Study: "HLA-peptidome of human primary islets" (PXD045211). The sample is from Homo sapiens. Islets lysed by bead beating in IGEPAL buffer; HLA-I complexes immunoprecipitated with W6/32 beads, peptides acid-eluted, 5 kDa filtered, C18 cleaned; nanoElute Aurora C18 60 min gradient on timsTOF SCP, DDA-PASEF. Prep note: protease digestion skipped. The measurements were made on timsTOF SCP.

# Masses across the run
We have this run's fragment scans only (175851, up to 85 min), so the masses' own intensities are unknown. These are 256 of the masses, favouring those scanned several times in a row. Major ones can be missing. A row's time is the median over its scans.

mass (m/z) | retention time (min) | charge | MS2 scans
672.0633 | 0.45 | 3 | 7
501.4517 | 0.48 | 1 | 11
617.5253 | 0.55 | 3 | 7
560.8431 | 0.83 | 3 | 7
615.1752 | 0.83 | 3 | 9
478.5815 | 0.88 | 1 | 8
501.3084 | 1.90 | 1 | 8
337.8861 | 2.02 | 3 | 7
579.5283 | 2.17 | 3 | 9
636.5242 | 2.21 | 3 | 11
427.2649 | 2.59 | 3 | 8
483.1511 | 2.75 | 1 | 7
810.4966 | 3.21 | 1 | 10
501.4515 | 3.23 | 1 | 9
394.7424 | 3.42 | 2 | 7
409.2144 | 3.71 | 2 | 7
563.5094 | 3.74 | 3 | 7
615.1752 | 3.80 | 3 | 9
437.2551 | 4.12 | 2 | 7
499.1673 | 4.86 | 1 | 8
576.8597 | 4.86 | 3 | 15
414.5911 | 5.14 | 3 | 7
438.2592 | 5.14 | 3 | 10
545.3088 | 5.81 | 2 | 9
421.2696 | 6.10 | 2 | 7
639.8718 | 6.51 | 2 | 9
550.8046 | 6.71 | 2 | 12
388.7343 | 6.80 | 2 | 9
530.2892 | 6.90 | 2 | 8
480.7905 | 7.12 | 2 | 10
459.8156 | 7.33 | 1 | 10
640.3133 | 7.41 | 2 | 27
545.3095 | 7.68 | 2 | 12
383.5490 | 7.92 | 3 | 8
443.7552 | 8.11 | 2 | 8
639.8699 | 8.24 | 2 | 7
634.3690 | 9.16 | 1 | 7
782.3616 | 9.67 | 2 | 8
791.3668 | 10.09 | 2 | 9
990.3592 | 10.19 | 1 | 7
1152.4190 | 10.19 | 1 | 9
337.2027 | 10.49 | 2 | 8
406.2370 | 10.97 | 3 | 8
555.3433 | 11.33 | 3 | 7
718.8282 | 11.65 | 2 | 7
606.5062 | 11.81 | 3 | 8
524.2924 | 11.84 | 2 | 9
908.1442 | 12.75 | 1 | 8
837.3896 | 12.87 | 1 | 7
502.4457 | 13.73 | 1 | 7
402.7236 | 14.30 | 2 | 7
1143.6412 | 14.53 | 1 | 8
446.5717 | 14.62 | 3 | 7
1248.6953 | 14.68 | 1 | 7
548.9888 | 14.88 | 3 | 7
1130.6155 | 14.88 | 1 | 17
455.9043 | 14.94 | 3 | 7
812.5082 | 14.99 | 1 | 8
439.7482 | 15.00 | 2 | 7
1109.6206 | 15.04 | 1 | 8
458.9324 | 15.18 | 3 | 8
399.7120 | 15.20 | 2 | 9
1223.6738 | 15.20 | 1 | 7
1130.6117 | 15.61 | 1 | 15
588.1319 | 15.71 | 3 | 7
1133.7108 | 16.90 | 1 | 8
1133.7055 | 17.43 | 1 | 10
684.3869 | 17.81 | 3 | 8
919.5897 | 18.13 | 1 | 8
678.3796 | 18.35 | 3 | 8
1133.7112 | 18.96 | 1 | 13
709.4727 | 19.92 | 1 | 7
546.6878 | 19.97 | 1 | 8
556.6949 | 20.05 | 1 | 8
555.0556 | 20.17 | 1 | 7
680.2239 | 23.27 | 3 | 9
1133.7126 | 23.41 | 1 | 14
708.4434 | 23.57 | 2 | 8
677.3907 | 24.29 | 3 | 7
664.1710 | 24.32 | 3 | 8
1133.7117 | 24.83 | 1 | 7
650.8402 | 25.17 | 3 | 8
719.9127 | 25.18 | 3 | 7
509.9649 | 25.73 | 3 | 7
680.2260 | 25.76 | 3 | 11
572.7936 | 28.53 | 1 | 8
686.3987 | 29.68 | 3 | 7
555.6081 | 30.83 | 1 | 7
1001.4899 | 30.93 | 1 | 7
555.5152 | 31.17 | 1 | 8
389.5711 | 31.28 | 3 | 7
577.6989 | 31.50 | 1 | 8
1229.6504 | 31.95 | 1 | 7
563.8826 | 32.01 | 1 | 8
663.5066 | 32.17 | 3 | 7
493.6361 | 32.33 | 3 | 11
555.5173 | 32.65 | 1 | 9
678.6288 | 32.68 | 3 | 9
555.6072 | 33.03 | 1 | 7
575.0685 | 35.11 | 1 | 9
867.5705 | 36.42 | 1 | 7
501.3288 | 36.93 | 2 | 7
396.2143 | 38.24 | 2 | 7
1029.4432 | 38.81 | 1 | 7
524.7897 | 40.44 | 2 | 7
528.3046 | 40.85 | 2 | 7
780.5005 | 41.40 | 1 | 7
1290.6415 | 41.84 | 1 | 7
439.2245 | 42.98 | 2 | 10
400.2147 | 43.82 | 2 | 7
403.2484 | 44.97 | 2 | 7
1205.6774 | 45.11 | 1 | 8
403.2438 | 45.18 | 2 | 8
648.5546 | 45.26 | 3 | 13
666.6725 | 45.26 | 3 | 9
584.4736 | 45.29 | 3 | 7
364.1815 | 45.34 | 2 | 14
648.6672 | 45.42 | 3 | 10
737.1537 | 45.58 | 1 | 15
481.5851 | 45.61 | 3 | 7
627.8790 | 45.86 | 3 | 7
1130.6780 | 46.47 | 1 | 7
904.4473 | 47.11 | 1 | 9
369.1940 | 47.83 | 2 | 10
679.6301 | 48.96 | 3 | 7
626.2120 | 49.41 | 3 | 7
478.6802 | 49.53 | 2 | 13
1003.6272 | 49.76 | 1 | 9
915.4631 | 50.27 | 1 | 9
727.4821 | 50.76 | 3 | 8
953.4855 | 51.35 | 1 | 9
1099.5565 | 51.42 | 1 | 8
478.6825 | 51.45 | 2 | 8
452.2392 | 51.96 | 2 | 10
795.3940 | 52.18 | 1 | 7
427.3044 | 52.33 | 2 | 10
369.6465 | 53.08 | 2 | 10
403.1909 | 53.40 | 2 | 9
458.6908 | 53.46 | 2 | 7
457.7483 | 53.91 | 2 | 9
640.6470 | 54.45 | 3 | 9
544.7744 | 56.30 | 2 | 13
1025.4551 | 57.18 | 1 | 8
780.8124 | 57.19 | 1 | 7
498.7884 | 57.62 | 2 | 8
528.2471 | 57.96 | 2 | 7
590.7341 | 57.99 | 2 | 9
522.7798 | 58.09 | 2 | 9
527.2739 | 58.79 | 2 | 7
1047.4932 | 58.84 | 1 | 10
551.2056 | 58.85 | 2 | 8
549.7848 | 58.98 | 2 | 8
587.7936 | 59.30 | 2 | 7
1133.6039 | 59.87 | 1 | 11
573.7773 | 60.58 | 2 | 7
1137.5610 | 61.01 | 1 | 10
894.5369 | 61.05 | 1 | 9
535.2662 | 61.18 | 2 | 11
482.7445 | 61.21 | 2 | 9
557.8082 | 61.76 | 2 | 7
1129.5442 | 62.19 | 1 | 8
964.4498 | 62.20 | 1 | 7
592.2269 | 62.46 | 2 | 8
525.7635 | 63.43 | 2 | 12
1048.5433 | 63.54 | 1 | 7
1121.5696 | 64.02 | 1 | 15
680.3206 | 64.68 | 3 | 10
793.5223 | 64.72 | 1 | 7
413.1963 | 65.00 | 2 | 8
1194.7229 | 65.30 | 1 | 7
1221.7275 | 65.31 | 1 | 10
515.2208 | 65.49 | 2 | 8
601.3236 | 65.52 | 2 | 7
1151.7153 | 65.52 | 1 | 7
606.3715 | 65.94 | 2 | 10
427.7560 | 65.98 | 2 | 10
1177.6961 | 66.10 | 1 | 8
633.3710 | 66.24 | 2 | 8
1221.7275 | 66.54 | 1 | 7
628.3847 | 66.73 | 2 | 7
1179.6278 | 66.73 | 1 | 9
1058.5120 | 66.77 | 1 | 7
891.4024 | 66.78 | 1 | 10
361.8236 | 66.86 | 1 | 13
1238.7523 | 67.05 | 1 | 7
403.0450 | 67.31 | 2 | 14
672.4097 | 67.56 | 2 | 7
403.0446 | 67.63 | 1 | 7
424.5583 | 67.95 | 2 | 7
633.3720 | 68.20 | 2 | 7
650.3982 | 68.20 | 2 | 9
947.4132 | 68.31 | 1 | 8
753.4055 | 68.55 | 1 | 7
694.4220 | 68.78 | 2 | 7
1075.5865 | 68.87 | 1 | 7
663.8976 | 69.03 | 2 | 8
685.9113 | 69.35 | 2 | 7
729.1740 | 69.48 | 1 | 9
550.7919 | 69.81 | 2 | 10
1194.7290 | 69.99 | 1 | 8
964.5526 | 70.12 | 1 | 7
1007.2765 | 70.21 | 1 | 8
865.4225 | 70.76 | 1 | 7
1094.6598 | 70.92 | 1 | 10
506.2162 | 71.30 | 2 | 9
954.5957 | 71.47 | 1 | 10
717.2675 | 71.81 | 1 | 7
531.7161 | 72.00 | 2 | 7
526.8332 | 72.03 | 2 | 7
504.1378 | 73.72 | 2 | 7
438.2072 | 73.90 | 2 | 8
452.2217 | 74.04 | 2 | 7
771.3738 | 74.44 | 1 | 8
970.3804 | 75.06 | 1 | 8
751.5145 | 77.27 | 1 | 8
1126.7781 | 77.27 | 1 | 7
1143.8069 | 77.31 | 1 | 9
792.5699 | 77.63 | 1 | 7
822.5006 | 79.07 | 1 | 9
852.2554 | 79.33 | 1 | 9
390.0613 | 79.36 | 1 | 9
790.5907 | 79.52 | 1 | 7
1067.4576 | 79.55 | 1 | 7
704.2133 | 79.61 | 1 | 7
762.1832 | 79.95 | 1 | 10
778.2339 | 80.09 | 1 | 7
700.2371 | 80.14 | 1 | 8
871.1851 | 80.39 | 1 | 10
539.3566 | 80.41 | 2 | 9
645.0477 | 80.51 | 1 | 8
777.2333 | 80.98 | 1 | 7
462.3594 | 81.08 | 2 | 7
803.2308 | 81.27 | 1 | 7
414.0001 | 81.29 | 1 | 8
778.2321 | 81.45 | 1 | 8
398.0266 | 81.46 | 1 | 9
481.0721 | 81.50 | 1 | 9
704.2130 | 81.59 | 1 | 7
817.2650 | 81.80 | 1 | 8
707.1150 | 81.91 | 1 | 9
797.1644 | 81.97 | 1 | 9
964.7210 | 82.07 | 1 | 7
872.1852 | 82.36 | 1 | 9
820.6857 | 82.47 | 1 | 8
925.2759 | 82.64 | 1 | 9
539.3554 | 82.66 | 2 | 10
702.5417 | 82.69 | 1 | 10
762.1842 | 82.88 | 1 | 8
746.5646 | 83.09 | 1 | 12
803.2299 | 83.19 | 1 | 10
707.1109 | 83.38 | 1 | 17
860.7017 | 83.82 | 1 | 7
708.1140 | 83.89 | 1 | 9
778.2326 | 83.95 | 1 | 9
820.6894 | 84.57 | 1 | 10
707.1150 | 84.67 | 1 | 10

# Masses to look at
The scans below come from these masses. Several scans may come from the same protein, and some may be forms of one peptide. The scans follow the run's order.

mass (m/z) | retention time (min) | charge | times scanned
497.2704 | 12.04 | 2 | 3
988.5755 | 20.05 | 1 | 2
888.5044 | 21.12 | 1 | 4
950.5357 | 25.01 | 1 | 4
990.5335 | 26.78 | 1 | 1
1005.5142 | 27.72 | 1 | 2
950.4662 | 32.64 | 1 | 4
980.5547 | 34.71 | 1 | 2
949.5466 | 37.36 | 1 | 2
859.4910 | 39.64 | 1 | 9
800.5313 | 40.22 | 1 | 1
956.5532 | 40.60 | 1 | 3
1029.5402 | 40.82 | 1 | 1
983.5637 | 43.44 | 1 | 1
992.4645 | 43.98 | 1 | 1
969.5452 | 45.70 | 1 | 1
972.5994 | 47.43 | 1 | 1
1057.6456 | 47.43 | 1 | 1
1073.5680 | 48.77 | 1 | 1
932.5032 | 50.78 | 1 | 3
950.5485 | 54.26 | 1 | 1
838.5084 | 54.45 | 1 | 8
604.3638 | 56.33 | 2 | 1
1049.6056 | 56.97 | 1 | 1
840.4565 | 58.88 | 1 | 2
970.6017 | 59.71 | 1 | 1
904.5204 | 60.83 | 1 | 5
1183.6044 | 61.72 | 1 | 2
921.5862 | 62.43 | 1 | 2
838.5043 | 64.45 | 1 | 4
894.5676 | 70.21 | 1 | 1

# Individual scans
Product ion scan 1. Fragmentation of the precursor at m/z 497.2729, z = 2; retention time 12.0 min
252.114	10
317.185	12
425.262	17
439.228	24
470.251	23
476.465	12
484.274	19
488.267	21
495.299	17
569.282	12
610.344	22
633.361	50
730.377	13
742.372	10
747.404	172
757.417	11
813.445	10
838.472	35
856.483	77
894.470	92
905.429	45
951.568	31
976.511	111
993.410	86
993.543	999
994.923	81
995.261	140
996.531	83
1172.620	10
Assignments: y(3) at 425.262 | y(5) at 633.361 | y(5)++ at 317.185 | y(6) at 747.404 | y(7) at 894.470 | b(5) at 569.282 | b(7) at 838.472 | y(6)-NH3 at 730.377 | y(7)-NH3++ at 439.228 | prec-H2O++ at 488.267 | prec at 993.543
Best match: VFNHAIRH
Estimated confidence: 98%
From: Cytoplasmic FMR1-interacting protein 1 (CYFIP1, Q7L576)

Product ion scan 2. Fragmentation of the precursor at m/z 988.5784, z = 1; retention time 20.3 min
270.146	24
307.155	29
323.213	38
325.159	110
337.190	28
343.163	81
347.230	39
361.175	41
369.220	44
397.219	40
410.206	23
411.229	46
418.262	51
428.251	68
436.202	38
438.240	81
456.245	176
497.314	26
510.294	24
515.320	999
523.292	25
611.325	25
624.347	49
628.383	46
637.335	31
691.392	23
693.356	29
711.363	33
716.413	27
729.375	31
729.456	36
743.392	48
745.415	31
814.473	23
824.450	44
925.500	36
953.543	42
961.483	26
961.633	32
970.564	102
Assignments: y(3) at 347.230 | y(4) at 418.262 | y(5) at 515.320 | y(7) at 729.456 | b(4) at 361.175 | b(8) at 743.392 | y(5)-H2O at 497.314 | b(5)-H2O at 456.245 | b(7)-H2O at 624.347 | b(9)-H2O at 824.450 | prec-H2O at 970.564 | int(PAT) at 270.146 | int(PATV) at 369.220
Best match: GTTTLPATVK
Estimated confidence: 99%
From: Host cell factor 1 (HCFC1, P51610)

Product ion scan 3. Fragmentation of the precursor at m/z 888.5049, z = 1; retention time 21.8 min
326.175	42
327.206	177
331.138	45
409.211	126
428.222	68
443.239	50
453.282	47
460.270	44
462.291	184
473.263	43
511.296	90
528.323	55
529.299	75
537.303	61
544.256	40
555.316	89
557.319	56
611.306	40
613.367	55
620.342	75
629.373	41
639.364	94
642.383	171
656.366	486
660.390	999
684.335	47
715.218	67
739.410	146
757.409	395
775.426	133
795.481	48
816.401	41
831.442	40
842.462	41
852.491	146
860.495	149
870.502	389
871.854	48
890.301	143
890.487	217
Assignments: y(4) at 462.291 | y(6) at 660.390 | y(7) at 775.426 | b(3) at 326.175 | b(5) at 555.316 | b(6) at 656.366 | b(7) at 757.409 | y(6)-H2O at 642.383 | b(4)-H2O at 409.211 | b(5)-H2O at 537.303 | b(7)-H2O at 739.410 | prec-H2O at 870.502 | int(PTK) at 327.206 | int(PTKTT) at 529.299
Best match: LDPTKTTL
Estimated confidence: 99%
From: Protein NDRG1 (NDRG1, Q92597)

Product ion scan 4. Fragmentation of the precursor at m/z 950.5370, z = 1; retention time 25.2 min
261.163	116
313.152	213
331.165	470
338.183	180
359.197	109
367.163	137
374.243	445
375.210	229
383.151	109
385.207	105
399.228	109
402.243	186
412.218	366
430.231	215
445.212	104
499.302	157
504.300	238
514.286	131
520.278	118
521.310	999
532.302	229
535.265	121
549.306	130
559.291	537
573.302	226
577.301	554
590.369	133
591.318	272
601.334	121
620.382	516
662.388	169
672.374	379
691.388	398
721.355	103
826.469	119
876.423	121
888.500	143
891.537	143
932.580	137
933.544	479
Assignments: y(2) at 261.163 | y(3) at 374.243 | y(4) at 521.310 | y(5) at 620.382 | b(4) at 331.165 | b(5) at 430.231 | b(6) at 577.301 | b(4)-H2O at 313.152 | b(5)-H2O at 412.218 | b(6)-H2O at 559.291 | b(7)-H2O at 672.374 | a(5) at 402.243 | a(6) at 549.306 | int(FIN) at 375.210
Best match: GTTAVFINK
Estimated confidence: 99%
From: Histone-lysine N-methyltransferase ASH1L (ASH1L, Q9NR48)

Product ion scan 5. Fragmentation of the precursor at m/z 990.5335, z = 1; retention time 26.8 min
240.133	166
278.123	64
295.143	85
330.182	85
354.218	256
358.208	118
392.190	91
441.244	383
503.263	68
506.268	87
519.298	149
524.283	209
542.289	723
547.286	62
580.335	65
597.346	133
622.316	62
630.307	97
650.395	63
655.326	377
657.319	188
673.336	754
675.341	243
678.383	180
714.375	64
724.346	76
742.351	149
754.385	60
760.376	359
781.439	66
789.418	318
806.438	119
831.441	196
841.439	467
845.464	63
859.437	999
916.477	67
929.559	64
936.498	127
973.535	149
Assignments: y(6) at 678.383 | y(7) at 806.438 | b(4) at 441.244 | b(5) at 542.289 | b(6) at 673.336 | b(7) at 760.376 | b(8) at 859.437 | y(7)-NH3 at 789.418 | b(5)-H2O at 524.283 | b(6)-H2O at 655.326 | b(7)-H2O at 742.351 | b(8)-H2O at 841.439 | a(8) at 831.441 | int(PQK) at 354.218 | int(QKT) at 358.208
Best match: SPQKTMSVL
Estimated confidence: 99%
From: TP53-binding protein 1 (TP53BP1, Q12888)

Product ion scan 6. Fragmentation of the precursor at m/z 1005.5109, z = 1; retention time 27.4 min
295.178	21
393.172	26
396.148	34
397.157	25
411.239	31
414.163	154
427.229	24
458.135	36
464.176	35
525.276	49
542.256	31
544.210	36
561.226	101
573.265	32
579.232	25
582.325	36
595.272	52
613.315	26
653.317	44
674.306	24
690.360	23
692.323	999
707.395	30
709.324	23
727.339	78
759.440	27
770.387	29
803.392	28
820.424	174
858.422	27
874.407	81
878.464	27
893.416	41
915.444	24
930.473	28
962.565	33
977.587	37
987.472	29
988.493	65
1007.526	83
Assignments: y(6) at 595.272 | y(7) at 692.323 | y(8) at 820.424 | b(4) at 411.239 | b(6) at 525.276 | b(8) at 727.339 | b(9) at 874.407 | y(7)-H2O at 674.306 | y(8)-NH3 at 803.392 | y(9)-H2O at 930.473 | b(8)-H2O at 709.324 | prec-H2O at 987.472 | prec-NH3 at 988.493 | int(PGGSD) at 414.163 | int(PGGSDF) at 561.226
Best match: GQKPGGSDFL
Estimated confidence: 99%
From: Alpha-endosulfine (ENSA, O43768) (or a close relative)

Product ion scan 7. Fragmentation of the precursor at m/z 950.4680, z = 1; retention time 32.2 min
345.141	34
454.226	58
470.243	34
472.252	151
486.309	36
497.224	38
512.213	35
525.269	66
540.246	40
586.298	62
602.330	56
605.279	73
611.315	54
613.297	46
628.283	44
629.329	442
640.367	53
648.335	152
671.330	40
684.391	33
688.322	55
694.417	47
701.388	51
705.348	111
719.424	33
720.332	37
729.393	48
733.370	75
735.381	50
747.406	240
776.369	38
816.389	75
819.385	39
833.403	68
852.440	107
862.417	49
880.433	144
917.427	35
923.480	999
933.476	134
Assignments: y(6) at 629.329 | y(7) at 776.369 | b(7) at 705.348 | b(8) at 833.403 | y(6)-H2O at 611.315
Best match: SSFPGQTQV
Estimated confidence: 85%
Could also be: HSPPGTQNI (5%)
The fragments do not clearly separate these candidates.
From: Transcription factor Sp3 (SP3, Q02447)

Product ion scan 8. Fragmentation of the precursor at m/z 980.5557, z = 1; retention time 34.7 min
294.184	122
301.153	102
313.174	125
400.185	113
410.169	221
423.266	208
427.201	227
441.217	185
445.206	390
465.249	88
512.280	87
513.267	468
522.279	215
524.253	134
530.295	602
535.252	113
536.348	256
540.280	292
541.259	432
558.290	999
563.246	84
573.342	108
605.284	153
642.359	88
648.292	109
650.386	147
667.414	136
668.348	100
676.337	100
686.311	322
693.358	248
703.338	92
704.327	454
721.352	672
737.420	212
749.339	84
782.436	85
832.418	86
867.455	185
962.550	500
Assignments: y(3) at 423.266 | y(4) at 536.348 | y(5) at 650.386 | y(6) at 737.420 | b(5) at 445.206 | b(6) at 558.290 | b(7) at 721.352 | b(5)-H2O at 427.201 | b(6)-H2O at 540.280 | b(6)-NH3 at 541.259 | b(7)-H2O at 703.338 | b(7)-NH3 at 704.327 | b(8)-NH3 at 832.418 | a(6) at 530.295 | a(7) at 693.358 | int(VSN) at 301.153
Best match: GSVSNIYKL
Estimated confidence: 99%
From: Cytoplasmic FMR1-interacting protein 1 (CYFIP1, Q7L576)

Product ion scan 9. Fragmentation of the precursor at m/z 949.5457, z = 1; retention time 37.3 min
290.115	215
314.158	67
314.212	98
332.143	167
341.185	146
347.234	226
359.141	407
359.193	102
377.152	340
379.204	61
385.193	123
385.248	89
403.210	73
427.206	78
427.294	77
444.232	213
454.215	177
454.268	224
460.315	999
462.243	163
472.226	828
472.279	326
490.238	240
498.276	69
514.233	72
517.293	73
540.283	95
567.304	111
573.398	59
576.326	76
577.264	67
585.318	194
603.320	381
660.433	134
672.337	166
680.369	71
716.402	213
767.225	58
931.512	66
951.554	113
Assignments: y(3) at 347.234 | y(4) at 460.315 | y(5) at 573.398 | y(6) at 660.433 | b(3) at 290.115 | b(4) at 377.152 | b(5) at 490.238 | b(6) at 603.320 | b(7) at 716.402 | b(4)-H2O at 359.141 | b(5)-H2O at 472.226 | b(6)-H2O at 585.318 | a(5) at 462.243 | int(SIL) at 314.212 | int(SASI) at 359.193 | int(ASIL) at 385.248 | int(SILL) at 427.294
Best match: MSASILLSK
Estimated confidence: 99%
From: Protein unc-45 homolog A (UNC45A, Q9H3U1)

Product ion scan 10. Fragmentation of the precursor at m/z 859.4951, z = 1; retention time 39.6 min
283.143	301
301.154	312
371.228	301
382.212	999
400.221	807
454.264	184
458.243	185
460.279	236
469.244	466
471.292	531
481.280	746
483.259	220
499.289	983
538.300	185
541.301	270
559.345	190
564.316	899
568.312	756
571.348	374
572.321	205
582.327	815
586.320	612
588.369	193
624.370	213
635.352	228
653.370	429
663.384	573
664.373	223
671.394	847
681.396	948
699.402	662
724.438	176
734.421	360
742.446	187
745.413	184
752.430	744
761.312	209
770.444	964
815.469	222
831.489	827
Assignments: y(5) at 460.279 | y(6) at 559.345 | b(3) at 301.154 | b(4) at 400.221 | b(5) at 499.289 | b(6) at 586.320 | b(7) at 699.402 | b(8) at 770.444 | b(4)-H2O at 382.212 | b(5)-H2O at 481.280 | b(6)-H2O at 568.312 | b(7)-H2O at 681.396 | b(8)-H2O at 752.430 | a(5) at 471.292 | a(8) at 742.446 | int(VSLA) at 371.228
Best match: AQTVVSLAA
Estimated confidence: 99%
From: CCAAT/enhancer-binding protein delta (CEBPD, P49716)

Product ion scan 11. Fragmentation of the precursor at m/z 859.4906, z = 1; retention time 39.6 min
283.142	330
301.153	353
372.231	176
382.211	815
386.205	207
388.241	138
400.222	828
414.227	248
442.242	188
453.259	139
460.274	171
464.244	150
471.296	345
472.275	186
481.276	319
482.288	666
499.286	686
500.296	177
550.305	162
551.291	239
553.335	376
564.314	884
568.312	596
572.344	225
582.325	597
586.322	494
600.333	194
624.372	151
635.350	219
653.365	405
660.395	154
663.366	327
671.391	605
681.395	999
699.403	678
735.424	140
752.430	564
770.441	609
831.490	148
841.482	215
Same precursor as scan 10 and at about the same time. Shared peaks include that scan's b(3), b(4), b(5), b(6), b(7), b(8) and y(5).
Assignments: y(5) at 460.274 | y(7) at 660.395 | b(3) at 301.153 | b(4) at 400.222 | b(5) at 499.286 | b(6) at 586.322 | b(7) at 699.403 | b(8) at 770.441 | b(4)-H2O at 382.211 | b(5)-H2O at 481.276 | b(6)-H2O at 568.312 | b(7)-H2O at 681.395 | b(8)-H2O at 752.430 | a(4) at 372.231 | a(5) at 471.296 | prec-H2O at 841.482 | b(5) M+1 at 500.296
Best match: AQTVVSLAA
Estimated confidence: 98%
From: CCAAT/enhancer-binding protein delta (CEBPD, P49716)

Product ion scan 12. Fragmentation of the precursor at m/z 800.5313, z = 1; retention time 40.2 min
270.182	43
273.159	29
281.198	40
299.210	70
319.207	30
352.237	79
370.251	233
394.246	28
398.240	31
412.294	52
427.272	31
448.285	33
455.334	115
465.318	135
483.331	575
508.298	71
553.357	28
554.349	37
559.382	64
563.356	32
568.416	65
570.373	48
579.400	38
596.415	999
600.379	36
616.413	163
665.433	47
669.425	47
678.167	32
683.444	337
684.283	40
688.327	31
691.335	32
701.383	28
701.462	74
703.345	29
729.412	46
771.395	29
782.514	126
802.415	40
Assignments: b(3) at 299.210 | b(4) at 370.251 | b(5) at 483.331 | b(6) at 596.415 | b(7) at 683.444 | b(4)-H2O at 352.237 | b(5)-H2O at 465.318 | b(6)-NH3 at 579.400 | b(7)-H2O at 665.433 | a(5) at 455.334 | a(6) at 568.416 | prec-H2O at 782.514
Best match: KGLAILSV
Estimated confidence: 65%
Could also be: ALGKILSV (15%); GKLALLSV (10%)
The fragments do not clearly separate these candidates.

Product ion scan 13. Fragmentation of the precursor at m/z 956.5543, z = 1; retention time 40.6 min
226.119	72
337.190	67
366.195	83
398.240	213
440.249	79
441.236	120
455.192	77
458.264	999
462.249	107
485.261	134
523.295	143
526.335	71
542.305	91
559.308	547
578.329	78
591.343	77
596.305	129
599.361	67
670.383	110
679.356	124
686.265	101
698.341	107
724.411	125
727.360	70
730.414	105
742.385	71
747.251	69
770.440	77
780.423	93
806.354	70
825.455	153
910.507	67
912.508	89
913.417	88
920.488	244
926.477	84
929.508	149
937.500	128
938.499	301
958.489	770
Assignments: y(4) at 458.264 | y(5) at 559.308 | b(4) at 398.240 | b(7) at 724.411 | b(8) at 825.455 | y(4)-H2O at 440.249 | y(4)-NH3 at 441.236 | y(5)-NH3 at 542.305 | b(6)-H2O at 578.329 | int(PQ) at 226.119
Best match: VQGITPQTI
Estimated confidence: 99%
From: Transcription factor Sp3 (SP3, Q02447)

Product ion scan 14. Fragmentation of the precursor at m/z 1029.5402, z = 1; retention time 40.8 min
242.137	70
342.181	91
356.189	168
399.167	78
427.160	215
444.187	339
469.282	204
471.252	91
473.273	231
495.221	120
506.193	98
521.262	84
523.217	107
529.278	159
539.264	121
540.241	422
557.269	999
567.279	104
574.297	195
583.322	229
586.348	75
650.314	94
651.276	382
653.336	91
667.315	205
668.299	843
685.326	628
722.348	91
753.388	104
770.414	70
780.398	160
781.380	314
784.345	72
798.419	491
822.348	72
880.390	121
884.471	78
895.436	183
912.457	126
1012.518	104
Assignments: y(4) at 473.273 | y(5) at 586.348 | b(4) at 444.187 | b(5) at 557.269 | b(6) at 685.326 | b(7) at 798.419 | b(8) at 912.457 | b(4)-NH3 at 427.160 | b(5)-H2O at 539.264 | b(5)-NH3 at 540.241 | b(6)-H2O at 667.315 | b(6)-NH3 at 668.299 | b(7)-H2O at 780.398 | b(7)-NH3 at 781.380 | b(8)-NH3 at 895.436 | a(5) at 529.278 | a(7) at 770.414 | a(8) at 884.471 | prec-NH3 at 1012.518 | int(NNL) at 342.181 | int(NLQ) at 356.189 | int(NLQI) at 469.282
Best match: SQNNLQINV
Estimated confidence: 99%
From: GRIP and coiled-coil domain-containing protein 2 (GCC2, Q8IWJ2)

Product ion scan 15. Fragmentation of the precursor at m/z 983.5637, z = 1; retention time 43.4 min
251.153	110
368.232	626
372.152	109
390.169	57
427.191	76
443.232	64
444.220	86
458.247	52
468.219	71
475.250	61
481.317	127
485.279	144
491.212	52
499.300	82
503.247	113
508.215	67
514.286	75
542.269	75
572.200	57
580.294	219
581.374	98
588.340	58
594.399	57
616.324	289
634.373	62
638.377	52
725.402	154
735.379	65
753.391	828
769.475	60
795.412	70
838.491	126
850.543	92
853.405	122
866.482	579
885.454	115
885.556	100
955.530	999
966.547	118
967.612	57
Assignments: y(3) at 368.232 | y(4) at 481.317 | y(5) at 594.399 | b(4) at 390.169 | b(5) at 503.247 | b(6) at 616.324 | b(7) at 753.391 | b(8) at 866.482 | b(4)-H2O at 372.152 | b(7)-H2O at 735.379 | a(5) at 475.250 | a(6) at 588.340 | a(7) at 725.402 | a(8) at 838.491 | prec-NH3 at 966.547 | int(IH) at 251.153
Best match: SQSSLIHLV
Estimated confidence: 95%
From: Putative cytosolic acyl coenzyme A thioester hydrolase-like (ACOT7L, Q6ZUV0) (or a close relative)

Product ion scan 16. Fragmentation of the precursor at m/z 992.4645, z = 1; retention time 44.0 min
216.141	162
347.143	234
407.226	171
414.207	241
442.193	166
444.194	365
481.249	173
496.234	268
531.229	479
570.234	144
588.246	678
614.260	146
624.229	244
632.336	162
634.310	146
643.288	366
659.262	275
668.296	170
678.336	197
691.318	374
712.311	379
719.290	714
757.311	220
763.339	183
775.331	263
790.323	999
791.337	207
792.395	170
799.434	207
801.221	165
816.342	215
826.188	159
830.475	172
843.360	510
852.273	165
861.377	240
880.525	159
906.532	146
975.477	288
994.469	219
Assignments: b(4) at 444.194 | b(5) at 531.229 | b(6) at 588.246 | b(7) at 719.290 | b(8) at 790.323 | b(9) at 861.377 | y(8)-NH3 at 791.337 | b(6)-H2O at 570.234 | b(9)-H2O at 843.360 | int(QMS) at 347.143
Best match: SPQMSGMAAL
Estimated confidence: 99%
From: Host cell factor 1 (HCFC1, P51610)

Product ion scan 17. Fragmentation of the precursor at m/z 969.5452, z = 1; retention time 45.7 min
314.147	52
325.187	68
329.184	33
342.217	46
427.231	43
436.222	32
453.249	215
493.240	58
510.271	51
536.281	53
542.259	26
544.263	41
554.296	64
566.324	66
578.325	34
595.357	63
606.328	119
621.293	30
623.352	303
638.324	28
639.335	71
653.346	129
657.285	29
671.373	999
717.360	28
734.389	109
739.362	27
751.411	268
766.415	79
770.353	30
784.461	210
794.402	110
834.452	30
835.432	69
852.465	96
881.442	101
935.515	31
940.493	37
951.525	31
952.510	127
Assignments: y(6) at 671.373 | y(7) at 784.461 | b(5) at 510.271 | b(6) at 623.352 | b(7) at 751.411 | b(8) at 852.465 | y(3)-H2O at 329.184 | b(5)-NH3 at 493.240 | b(6)-NH3 at 606.328 | b(7)-NH3 at 734.389 | b(8)-H2O at 834.452 | b(8)-NH3 at 835.432 | a(6) at 595.357 | prec-H2O at 951.525 | prec-NH3 at 952.510 | int(LPN) at 325.187 | int(QLPN) at 453.249 | int(PNLQT) at 554.296
Best match: GQLPNLQTV
Estimated confidence: 99%
From: Transcription factor Sp3 (SP3, Q02447)
Another precursor seems to contribute: SLLDDLHSA/1 at m/z 970.50, with y(3) at 314.147 | y(4) at 427.231 | y(5) at 542.259 | b(5) at 544.263 | y(6) at 657.285 | b(7) at 794.402 | b(8) at 881.442

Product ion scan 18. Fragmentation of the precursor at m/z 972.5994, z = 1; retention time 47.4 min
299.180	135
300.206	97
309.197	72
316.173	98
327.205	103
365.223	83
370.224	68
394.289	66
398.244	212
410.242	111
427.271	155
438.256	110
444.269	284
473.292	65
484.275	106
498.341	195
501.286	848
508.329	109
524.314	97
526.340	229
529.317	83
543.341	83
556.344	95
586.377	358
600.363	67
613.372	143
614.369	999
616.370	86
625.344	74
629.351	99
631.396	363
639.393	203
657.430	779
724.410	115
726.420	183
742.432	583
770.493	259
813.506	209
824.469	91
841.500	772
Assignments: y(6) at 657.430 | b(3) at 316.173 | b(4) at 444.269 | b(5) at 501.286 | b(6) at 614.369 | b(7) at 742.432 | b(8) at 841.500 | b(7)-H2O at 724.410 | b(8)-NH3 at 824.469 | a(5) at 473.292 | a(6) at 586.377 | a(8) at 813.506 | int(GLQV) at 398.244 | int(KGLQ) at 427.271
Best match: AMIKGLQVL
Estimated confidence: 99%
From: Cytoplasmic FMR1-interacting protein 1 (CYFIP1, Q7L576) (or a close relative)

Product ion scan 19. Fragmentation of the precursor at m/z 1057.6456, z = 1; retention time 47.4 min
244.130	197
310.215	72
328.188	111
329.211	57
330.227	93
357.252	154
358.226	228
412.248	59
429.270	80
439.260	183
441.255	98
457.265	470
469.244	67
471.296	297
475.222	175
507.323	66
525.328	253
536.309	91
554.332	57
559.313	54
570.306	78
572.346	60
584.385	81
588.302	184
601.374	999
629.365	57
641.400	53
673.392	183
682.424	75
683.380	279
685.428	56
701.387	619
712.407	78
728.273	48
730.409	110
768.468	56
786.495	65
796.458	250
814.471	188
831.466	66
Assignments: y(3) at 357.252 | y(5) at 601.374 | y(6) at 730.409 | y(7) at 831.466 | b(4) at 457.265 | b(5) at 554.332 | b(6) at 701.387 | b(7) at 814.471 | y(6)-H2O at 712.407 | b(4)-H2O at 439.260 | b(5)-H2O at 536.309 | b(6)-H2O at 683.380 | b(7)-H2O at 796.458 | a(4) at 429.270 | a(6) at 673.392 | int(TEPF) at 475.222
Best match: LITEPFLPK
Estimated confidence: 99%
From: UDP-galactose translocator (SLC35A2, P78381)

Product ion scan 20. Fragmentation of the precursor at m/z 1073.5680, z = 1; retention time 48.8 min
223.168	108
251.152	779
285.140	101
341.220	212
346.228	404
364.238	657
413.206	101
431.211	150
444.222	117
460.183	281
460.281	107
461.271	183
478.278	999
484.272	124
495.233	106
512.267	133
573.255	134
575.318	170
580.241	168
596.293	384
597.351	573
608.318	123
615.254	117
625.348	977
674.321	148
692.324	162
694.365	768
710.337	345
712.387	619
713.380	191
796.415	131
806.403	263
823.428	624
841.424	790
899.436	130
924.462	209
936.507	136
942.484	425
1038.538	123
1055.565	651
Assignments: y(5) at 596.293 | y(6) at 710.337 | y(7) at 823.428 | y(8) at 936.507 | b(2) at 251.152 | b(3) at 364.238 | b(4) at 478.278 | b(5) at 625.348 | b(6) at 712.387 | b(7) at 841.424 | b(8) at 942.484 | y(4)-H2O at 431.211 | y(6)-H2O at 692.324 | y(7)-NH3 at 806.403 | b(5)-NH3 at 608.318 | b(6)-H2O at 694.365 | b(8)-H2O at 924.462 | a(5) at 597.351 | prec-H2O at 1055.565 | int(LIN) at 341.220 | b(6) M+1 at 713.380
Best match: HLINFSETL
Estimated confidence: 99%
From: Cytoplasmic FMR1-interacting protein 1 (CYFIP1, Q7L576)

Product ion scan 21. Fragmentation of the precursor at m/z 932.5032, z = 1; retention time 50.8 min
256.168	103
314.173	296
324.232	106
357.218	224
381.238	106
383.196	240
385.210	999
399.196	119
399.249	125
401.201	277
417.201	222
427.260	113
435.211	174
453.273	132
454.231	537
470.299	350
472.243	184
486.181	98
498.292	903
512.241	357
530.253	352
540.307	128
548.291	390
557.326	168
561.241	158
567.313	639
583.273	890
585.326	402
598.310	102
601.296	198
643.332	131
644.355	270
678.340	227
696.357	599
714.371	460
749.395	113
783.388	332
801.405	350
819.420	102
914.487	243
Assignments: y(4) at 435.211 | y(5) at 548.291 | b(3) at 256.168 | b(4) at 385.210 | b(5) at 498.292 | b(6) at 585.326 | b(7) at 714.371 | b(8) at 801.405 | y(4)-H2O at 417.201 | b(6)-H2O at 567.313 | b(7)-H2O at 696.357 | b(8)-H2O at 783.388 | a(4) at 357.218 | a(5) at 470.299 | a(6) at 557.326 | prec-H2O at 914.487 | int(LAE) at 314.173 | int(AELS) at 401.201 | int(LAEL) at 427.260
Best match: ALAELSESL
Estimated confidence: 99%
From: Probable E3 ubiquitin-protein ligase IRF2BPL (IRF2BPL, Q9H1B7)

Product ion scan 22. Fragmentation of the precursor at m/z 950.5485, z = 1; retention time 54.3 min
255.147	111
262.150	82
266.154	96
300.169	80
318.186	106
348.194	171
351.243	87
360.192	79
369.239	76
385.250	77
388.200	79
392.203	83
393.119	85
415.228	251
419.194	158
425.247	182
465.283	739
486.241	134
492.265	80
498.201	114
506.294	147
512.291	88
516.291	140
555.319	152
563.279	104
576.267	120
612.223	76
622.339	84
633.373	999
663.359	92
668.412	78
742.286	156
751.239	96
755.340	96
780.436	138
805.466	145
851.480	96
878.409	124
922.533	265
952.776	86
Assignments: y(2) at 255.147 | y(4) at 465.283 | y(6) at 633.373 | y(7) at 780.436 | b(3) at 318.186 | b(4) at 415.228 | int(PAP) at 266.154 | int(PAPIH) at 516.291
Best match: GLFPAPIHV
Estimated confidence: 99%
From: Histone-lysine N-methyltransferase ASH1L (ASH1L, Q9NR48)

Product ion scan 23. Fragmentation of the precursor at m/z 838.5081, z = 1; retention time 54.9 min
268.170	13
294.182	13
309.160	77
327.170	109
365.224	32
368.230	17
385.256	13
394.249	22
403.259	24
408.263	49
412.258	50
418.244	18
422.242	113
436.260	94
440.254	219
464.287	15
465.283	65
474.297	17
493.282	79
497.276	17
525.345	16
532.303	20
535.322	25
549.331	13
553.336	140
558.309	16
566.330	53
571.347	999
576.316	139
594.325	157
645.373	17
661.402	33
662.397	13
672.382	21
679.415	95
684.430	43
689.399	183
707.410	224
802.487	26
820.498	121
Assignments: y(4) at 403.259 | y(5) at 474.297 | y(6) at 571.347 | y(7) at 684.430 | b(3) at 268.170 | b(4) at 365.224 | b(5) at 436.260 | b(6) at 493.282 | b(7) at 594.325 | b(8) at 707.410 | y(4)-H2O at 385.256 | y(6)-H2O at 553.336 | b(5)-H2O at 418.244 | b(7)-H2O at 576.316 | b(8)-H2O at 689.399 | a(5) at 408.263 | a(6) at 465.283 | a(7) at 566.330 | a(8) at 679.415 | prec-H2O at 820.498 | int(PAGT) at 327.170 | int(PAGTI) at 440.254
Best match: GPLPAGTIL
Estimated confidence: 99%
From: Host cell factor 1 (HCFC1, P51610)

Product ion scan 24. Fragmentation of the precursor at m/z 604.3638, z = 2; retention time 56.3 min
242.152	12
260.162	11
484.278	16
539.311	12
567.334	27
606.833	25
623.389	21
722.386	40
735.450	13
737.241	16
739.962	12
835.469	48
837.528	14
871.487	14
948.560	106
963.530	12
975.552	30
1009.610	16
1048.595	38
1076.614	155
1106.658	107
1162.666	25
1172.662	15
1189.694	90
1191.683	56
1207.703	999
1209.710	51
Assignments: y(2) at 260.162 | y(5) at 623.389 | y(7) at 837.528 | y(9) at 1009.610 | y(10) at 1106.658 | b(7) at 722.386 | b(8) at 835.469 | b(9) at 948.560 | b(10) at 1076.614 | a(3) at 242.152 | prec at 1207.703 | int(PATTL) at 484.278
Best match: TPATTLHLLQL
Estimated confidence: 99%
From: TP53-binding protein 1 (TP53BP1, Q12888)

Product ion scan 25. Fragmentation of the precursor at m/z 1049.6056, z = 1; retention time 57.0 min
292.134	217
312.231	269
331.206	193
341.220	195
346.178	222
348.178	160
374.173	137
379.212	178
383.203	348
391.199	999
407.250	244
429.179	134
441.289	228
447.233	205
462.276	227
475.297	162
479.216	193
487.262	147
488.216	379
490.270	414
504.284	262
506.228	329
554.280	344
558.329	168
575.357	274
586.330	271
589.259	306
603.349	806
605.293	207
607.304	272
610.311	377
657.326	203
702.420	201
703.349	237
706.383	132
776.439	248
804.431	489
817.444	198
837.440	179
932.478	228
Assignments: y(3) at 348.178 | y(5) at 610.311 | y(7) at 837.440 | b(3) at 312.231 | b(5) at 603.349 | b(6) at 702.420 | b(7) at 817.444 | b(5)-NH3 at 586.330 | a(5) at 575.357 | int(LVQ) at 341.220 | int(VQY) at 391.199 | int(YVDT) at 479.216 | int(VQYV) at 490.270 | int(LVQY) at 504.284 | int(QYVD) at 506.228
Best match: VLVQYVDTL
Estimated confidence: 98%
From: UDP-galactose translocator (SLC35A2, P78381)

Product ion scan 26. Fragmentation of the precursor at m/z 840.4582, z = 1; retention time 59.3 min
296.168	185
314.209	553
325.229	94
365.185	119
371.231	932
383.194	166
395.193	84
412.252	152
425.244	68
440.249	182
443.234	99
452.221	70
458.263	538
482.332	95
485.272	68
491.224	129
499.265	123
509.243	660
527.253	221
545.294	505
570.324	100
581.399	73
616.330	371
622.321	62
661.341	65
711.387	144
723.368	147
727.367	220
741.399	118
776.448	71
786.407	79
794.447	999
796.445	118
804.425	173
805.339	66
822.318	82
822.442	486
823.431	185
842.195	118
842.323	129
Assignments: y(3) at 314.209 | y(4) at 371.231 | y(5) at 458.263 | y(7) at 616.330 | b(4) at 383.194 | b(6) at 527.253 | b(8) at 723.368 | y(5)-H2O at 440.249 | b(4)-H2O at 365.185 | b(5)-H2O at 452.221 | b(6)-H2O at 509.243 | prec-H2O at 822.442 | prec-NH3 at 823.431
Best match: [-17.0265]-QLSASGVPV
Estimated confidence: 98%
From: Methylcytosine dioxygenase TET3 (TET3, O43151)

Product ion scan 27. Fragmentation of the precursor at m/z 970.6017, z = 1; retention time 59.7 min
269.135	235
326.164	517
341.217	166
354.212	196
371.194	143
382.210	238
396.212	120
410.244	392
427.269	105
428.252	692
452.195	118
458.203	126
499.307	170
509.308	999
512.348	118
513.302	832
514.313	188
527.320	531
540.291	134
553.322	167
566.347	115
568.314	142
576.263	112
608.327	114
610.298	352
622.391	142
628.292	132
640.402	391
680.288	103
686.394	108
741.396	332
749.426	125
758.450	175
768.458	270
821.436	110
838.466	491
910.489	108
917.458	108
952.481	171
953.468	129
Assignments: y(7) at 758.450 | b(3) at 341.217 | b(4) at 428.252 | b(5) at 527.320 | b(6) at 640.402 | b(7) at 768.458 | y(7)-NH3 at 741.396 | b(4)-H2O at 410.244 | b(5)-H2O at 509.308 | b(6)-H2O at 622.391
Best match: VIQSVLQAI
Estimated confidence: 98%
From: Cytoplasmic FMR1-interacting protein 1 (CYFIP1, Q7L576)

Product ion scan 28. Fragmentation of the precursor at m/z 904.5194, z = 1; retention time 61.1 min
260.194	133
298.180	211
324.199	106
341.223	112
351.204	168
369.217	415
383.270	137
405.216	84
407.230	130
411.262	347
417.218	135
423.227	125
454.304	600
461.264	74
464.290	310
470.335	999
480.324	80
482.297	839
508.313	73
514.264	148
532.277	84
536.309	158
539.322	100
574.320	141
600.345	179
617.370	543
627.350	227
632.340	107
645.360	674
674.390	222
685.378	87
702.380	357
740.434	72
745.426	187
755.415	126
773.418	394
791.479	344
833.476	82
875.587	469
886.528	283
Assignments: y(4) at 423.227 | y(5) at 536.309 | y(8) at 833.476 | b(4) at 369.217 | b(5) at 482.297 | b(6) at 645.360 | b(7) at 702.380 | b(8) at 773.418 | y(4)-H2O at 405.216 | b(4)-H2O at 351.204 | b(5)-H2O at 464.290 | b(6)-H2O at 627.350 | b(8)-H2O at 755.415 | a(4) at 341.223 | a(5) at 454.304 | a(6) at 617.370 | a(7) at 674.390 | a(8) at 745.426 | int(PSL) at 298.180 | int(PSLL) at 411.262 | int(PSLLY) at 574.320
Best match: APSLLYGAL
Estimated confidence: 99%
From: E1A-binding protein p400 (EP400, Q96L91)

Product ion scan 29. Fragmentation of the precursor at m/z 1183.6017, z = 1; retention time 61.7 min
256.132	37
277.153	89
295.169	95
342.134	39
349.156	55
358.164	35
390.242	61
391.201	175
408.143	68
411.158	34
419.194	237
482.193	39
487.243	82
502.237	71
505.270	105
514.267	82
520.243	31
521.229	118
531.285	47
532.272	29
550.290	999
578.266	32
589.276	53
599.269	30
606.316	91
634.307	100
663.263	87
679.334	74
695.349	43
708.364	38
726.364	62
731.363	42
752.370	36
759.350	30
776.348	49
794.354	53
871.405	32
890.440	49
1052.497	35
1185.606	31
Assignments: y(2) at 295.169 | y(5) at 550.290 | y(6) at 679.334 | y(7) at 794.354 | b(2) at 277.153 | b(3) at 390.242 | b(4) at 505.270 | b(5) at 634.307 | b(6) at 731.363 | b(9) at 1052.497 | y(5)-H2O at 532.272 | y(7)-H2O at 776.348 | b(8)-H2O at 871.405 | a(5) at 606.316 | int(PSA) at 256.132 | int(DEP) at 342.134 | int(IDE) at 358.164 | int(PSAY) at 419.194
Best match: YLIDEPSAYL
Estimated confidence: 99%
From: ATP-binding cassette sub-family E member 1 (ABCE1, P61221)

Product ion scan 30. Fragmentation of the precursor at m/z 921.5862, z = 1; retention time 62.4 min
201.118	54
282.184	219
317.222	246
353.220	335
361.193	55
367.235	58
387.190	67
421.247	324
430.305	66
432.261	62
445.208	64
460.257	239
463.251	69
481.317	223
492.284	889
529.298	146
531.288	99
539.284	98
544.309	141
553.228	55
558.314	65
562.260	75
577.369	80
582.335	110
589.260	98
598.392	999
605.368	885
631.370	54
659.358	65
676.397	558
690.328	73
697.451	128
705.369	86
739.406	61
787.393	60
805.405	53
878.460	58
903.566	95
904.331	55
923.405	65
Assignments: y(3) at 317.222 | y(4) at 430.305 | y(6) at 598.392 | y(7) at 697.451 | b(4) at 421.247 | b(5) at 492.284 | b(6) at 605.368 | b(7) at 676.397 | a(6) at 577.369 | prec-H2O at 903.566 | int(PAL) at 282.184 | int(PALA) at 353.220 | int(PALAK) at 481.317
Best match: [-17.0265]-QLVPALAKV
Estimated confidence: 99%
From: Protein phosphatase EYA3 (EYA3, Q99504)

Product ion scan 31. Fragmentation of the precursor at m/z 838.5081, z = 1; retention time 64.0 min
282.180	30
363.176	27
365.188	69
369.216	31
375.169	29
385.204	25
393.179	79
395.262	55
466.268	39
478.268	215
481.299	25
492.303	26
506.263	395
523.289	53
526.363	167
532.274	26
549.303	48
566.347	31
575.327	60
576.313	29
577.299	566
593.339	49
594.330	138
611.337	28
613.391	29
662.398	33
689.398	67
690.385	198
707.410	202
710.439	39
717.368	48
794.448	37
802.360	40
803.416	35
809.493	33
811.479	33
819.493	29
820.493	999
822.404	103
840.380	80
Assignments: y(5) at 526.363 | y(6) at 613.391 | y(7) at 710.439 | b(5) at 523.289 | b(6) at 594.330 | b(7) at 707.410 | b(4)-NH3 at 393.179 | b(5)-NH3 at 506.263 | b(6)-H2O at 576.313 | b(6)-NH3 at 577.299 | b(7)-H2O at 689.398 | b(7)-NH3 at 690.385 | prec-H2O at 820.493 | int(PLA) at 282.180 | int(SPLA) at 369.216 | int(PLAL) at 395.262 | int(PSPLA) at 466.268
Best match: QPSPLALL
Estimated confidence: 99%
From: Transcription factor Sp3 (SP3, Q02447) (or a close relative)

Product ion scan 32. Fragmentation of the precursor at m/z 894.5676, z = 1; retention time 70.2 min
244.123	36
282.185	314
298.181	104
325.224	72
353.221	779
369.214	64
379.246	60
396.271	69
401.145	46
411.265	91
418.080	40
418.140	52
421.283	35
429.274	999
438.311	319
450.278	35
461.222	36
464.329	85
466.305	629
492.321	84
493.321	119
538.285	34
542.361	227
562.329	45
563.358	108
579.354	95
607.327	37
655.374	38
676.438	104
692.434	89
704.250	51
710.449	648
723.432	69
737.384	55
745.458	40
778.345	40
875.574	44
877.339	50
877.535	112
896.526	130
Assignments: y(4) at 429.274 | y(5) at 542.361 | y(7) at 710.449 | b(3) at 282.185 | b(4) at 353.221 | b(5) at 466.305 | b(6) at 563.358 | b(7) at 676.438 | y(4)-H2O at 411.265 | y(7)-H2O at 692.434 | b(8)-H2O at 745.458 | a(4) at 325.224 | a(5) at 438.311 | int(PIS) at 298.181 | int(PALPI) at 492.321 | int(PALPIS) at 579.354
Best match: ALPALPISI
Estimated confidence: 99%
From: Presenilin-1 (PSEN1, P49768) (or a close relative)

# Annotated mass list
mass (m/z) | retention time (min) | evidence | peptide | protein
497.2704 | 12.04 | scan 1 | VFNHAIRH | CYFIP1
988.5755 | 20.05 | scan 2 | GTTTLPATVK | HCFC1
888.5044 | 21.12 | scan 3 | LDPTKTTL | NDRG1
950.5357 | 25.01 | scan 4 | GTTAVFINK | ASH1L
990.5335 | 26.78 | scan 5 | SPQKTMSVL | TP53BP1
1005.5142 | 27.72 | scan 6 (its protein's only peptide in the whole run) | GQKPGGSDFL | ENSA (or a close relative) (rests on one peptide)
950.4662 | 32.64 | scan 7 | SSFPGQTQV | SP3
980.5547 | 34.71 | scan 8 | GSVSNIYKL | CYFIP1
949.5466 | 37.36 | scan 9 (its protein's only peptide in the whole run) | MSASILLSK | UNC45A (rests on one peptide)
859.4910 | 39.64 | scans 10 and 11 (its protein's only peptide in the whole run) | AQTVVSLAA | CEBPD (rests on one peptide)
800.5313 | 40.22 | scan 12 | KGLAILSV (uncertain) | -
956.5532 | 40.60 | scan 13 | VQGITPQTI | SP3
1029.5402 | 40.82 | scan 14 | SQNNLQINV | GCC2
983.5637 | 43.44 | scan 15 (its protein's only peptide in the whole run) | SQSSLIHLV | ACOT7L (or a close relative) (rests on one peptide)
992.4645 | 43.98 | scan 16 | SPQMSGMAAL | HCFC1
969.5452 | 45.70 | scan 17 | GQLPNLQTV | SP3
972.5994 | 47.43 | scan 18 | AMIKGLQVL | CYFIP1 (or a close relative)
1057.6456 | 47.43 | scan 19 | LITEPFLPK | SLC35A2
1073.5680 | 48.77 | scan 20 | HLINFSETL | CYFIP1
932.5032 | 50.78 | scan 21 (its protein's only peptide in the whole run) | ALAELSESL | IRF2BPL (rests on one peptide)
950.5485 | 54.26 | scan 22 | GLFPAPIHV | ASH1L
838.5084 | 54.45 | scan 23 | GPLPAGTIL | HCFC1
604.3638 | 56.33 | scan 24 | TPATTLHLLQL | TP53BP1
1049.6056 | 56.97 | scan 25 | VLVQYVDTL | SLC35A2
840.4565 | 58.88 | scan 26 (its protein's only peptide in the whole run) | [-17.0265]-QLSASGVPV | TET3 (rests on one peptide)
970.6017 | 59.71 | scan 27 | VIQSVLQAI | CYFIP1
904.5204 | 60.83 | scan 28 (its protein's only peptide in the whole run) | APSLLYGAL | EP400 (rests on one peptide)
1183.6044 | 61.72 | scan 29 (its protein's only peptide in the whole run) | YLIDEPSAYL | ABCE1 (rests on one peptide)
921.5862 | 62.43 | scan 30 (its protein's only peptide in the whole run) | [-17.0265]-QLVPALAKV | EYA3 (rests on one peptide)
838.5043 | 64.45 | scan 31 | QPSPLALL | SP3 (or a close relative)
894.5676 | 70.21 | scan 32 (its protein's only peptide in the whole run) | ALPALPISI | PSEN1 (or a close relative) (rests on one peptide)

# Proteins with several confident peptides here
- Scans 1, 8, 18, 20 and 27: 5 peptides of Cytoplasmic FMR1-interacting protein 1 (CYFIP1, Q7L576). These scans cover residues 276-284, 456-464, 471-478, 506-514 and 604-612 of its 1253 residues. 1 of the peptides could also come from a close relative.
- Scans 2, 16 and 23: 3 peptides of Host cell factor 1 (HCFC1, P51610). These scans cover residues 540-549, 585-594 and 714-722 of its 2035 residues.
- Scans 4 and 22: 2 peptides of Histone-lysine N-methyltransferase ASH1L (ASH1L, Q9NR48). These scans cover residues 311-319 and 2026-2034 of its 2969 residues.
- Scans 5 and 24: 2 peptides of TP53-binding protein 1 (TP53BP1, Q12888). These scans cover residues 334-344 and 1028-1036 of its 1972 residues.
- Scans 7, 13, 17 and 31: 4 peptides of Transcription factor Sp3 (SP3, Q02447). These scans cover residues 55-62, 244-252, 413-421 and 516-524 of its 781 residues. 1 of the peptides could also come from a close relative.
- Scans 19 and 25: 2 peptides of UDP-galactose translocator (SLC35A2, P78381). These scans cover residues 105-113 and 380-388 of its 396 residues.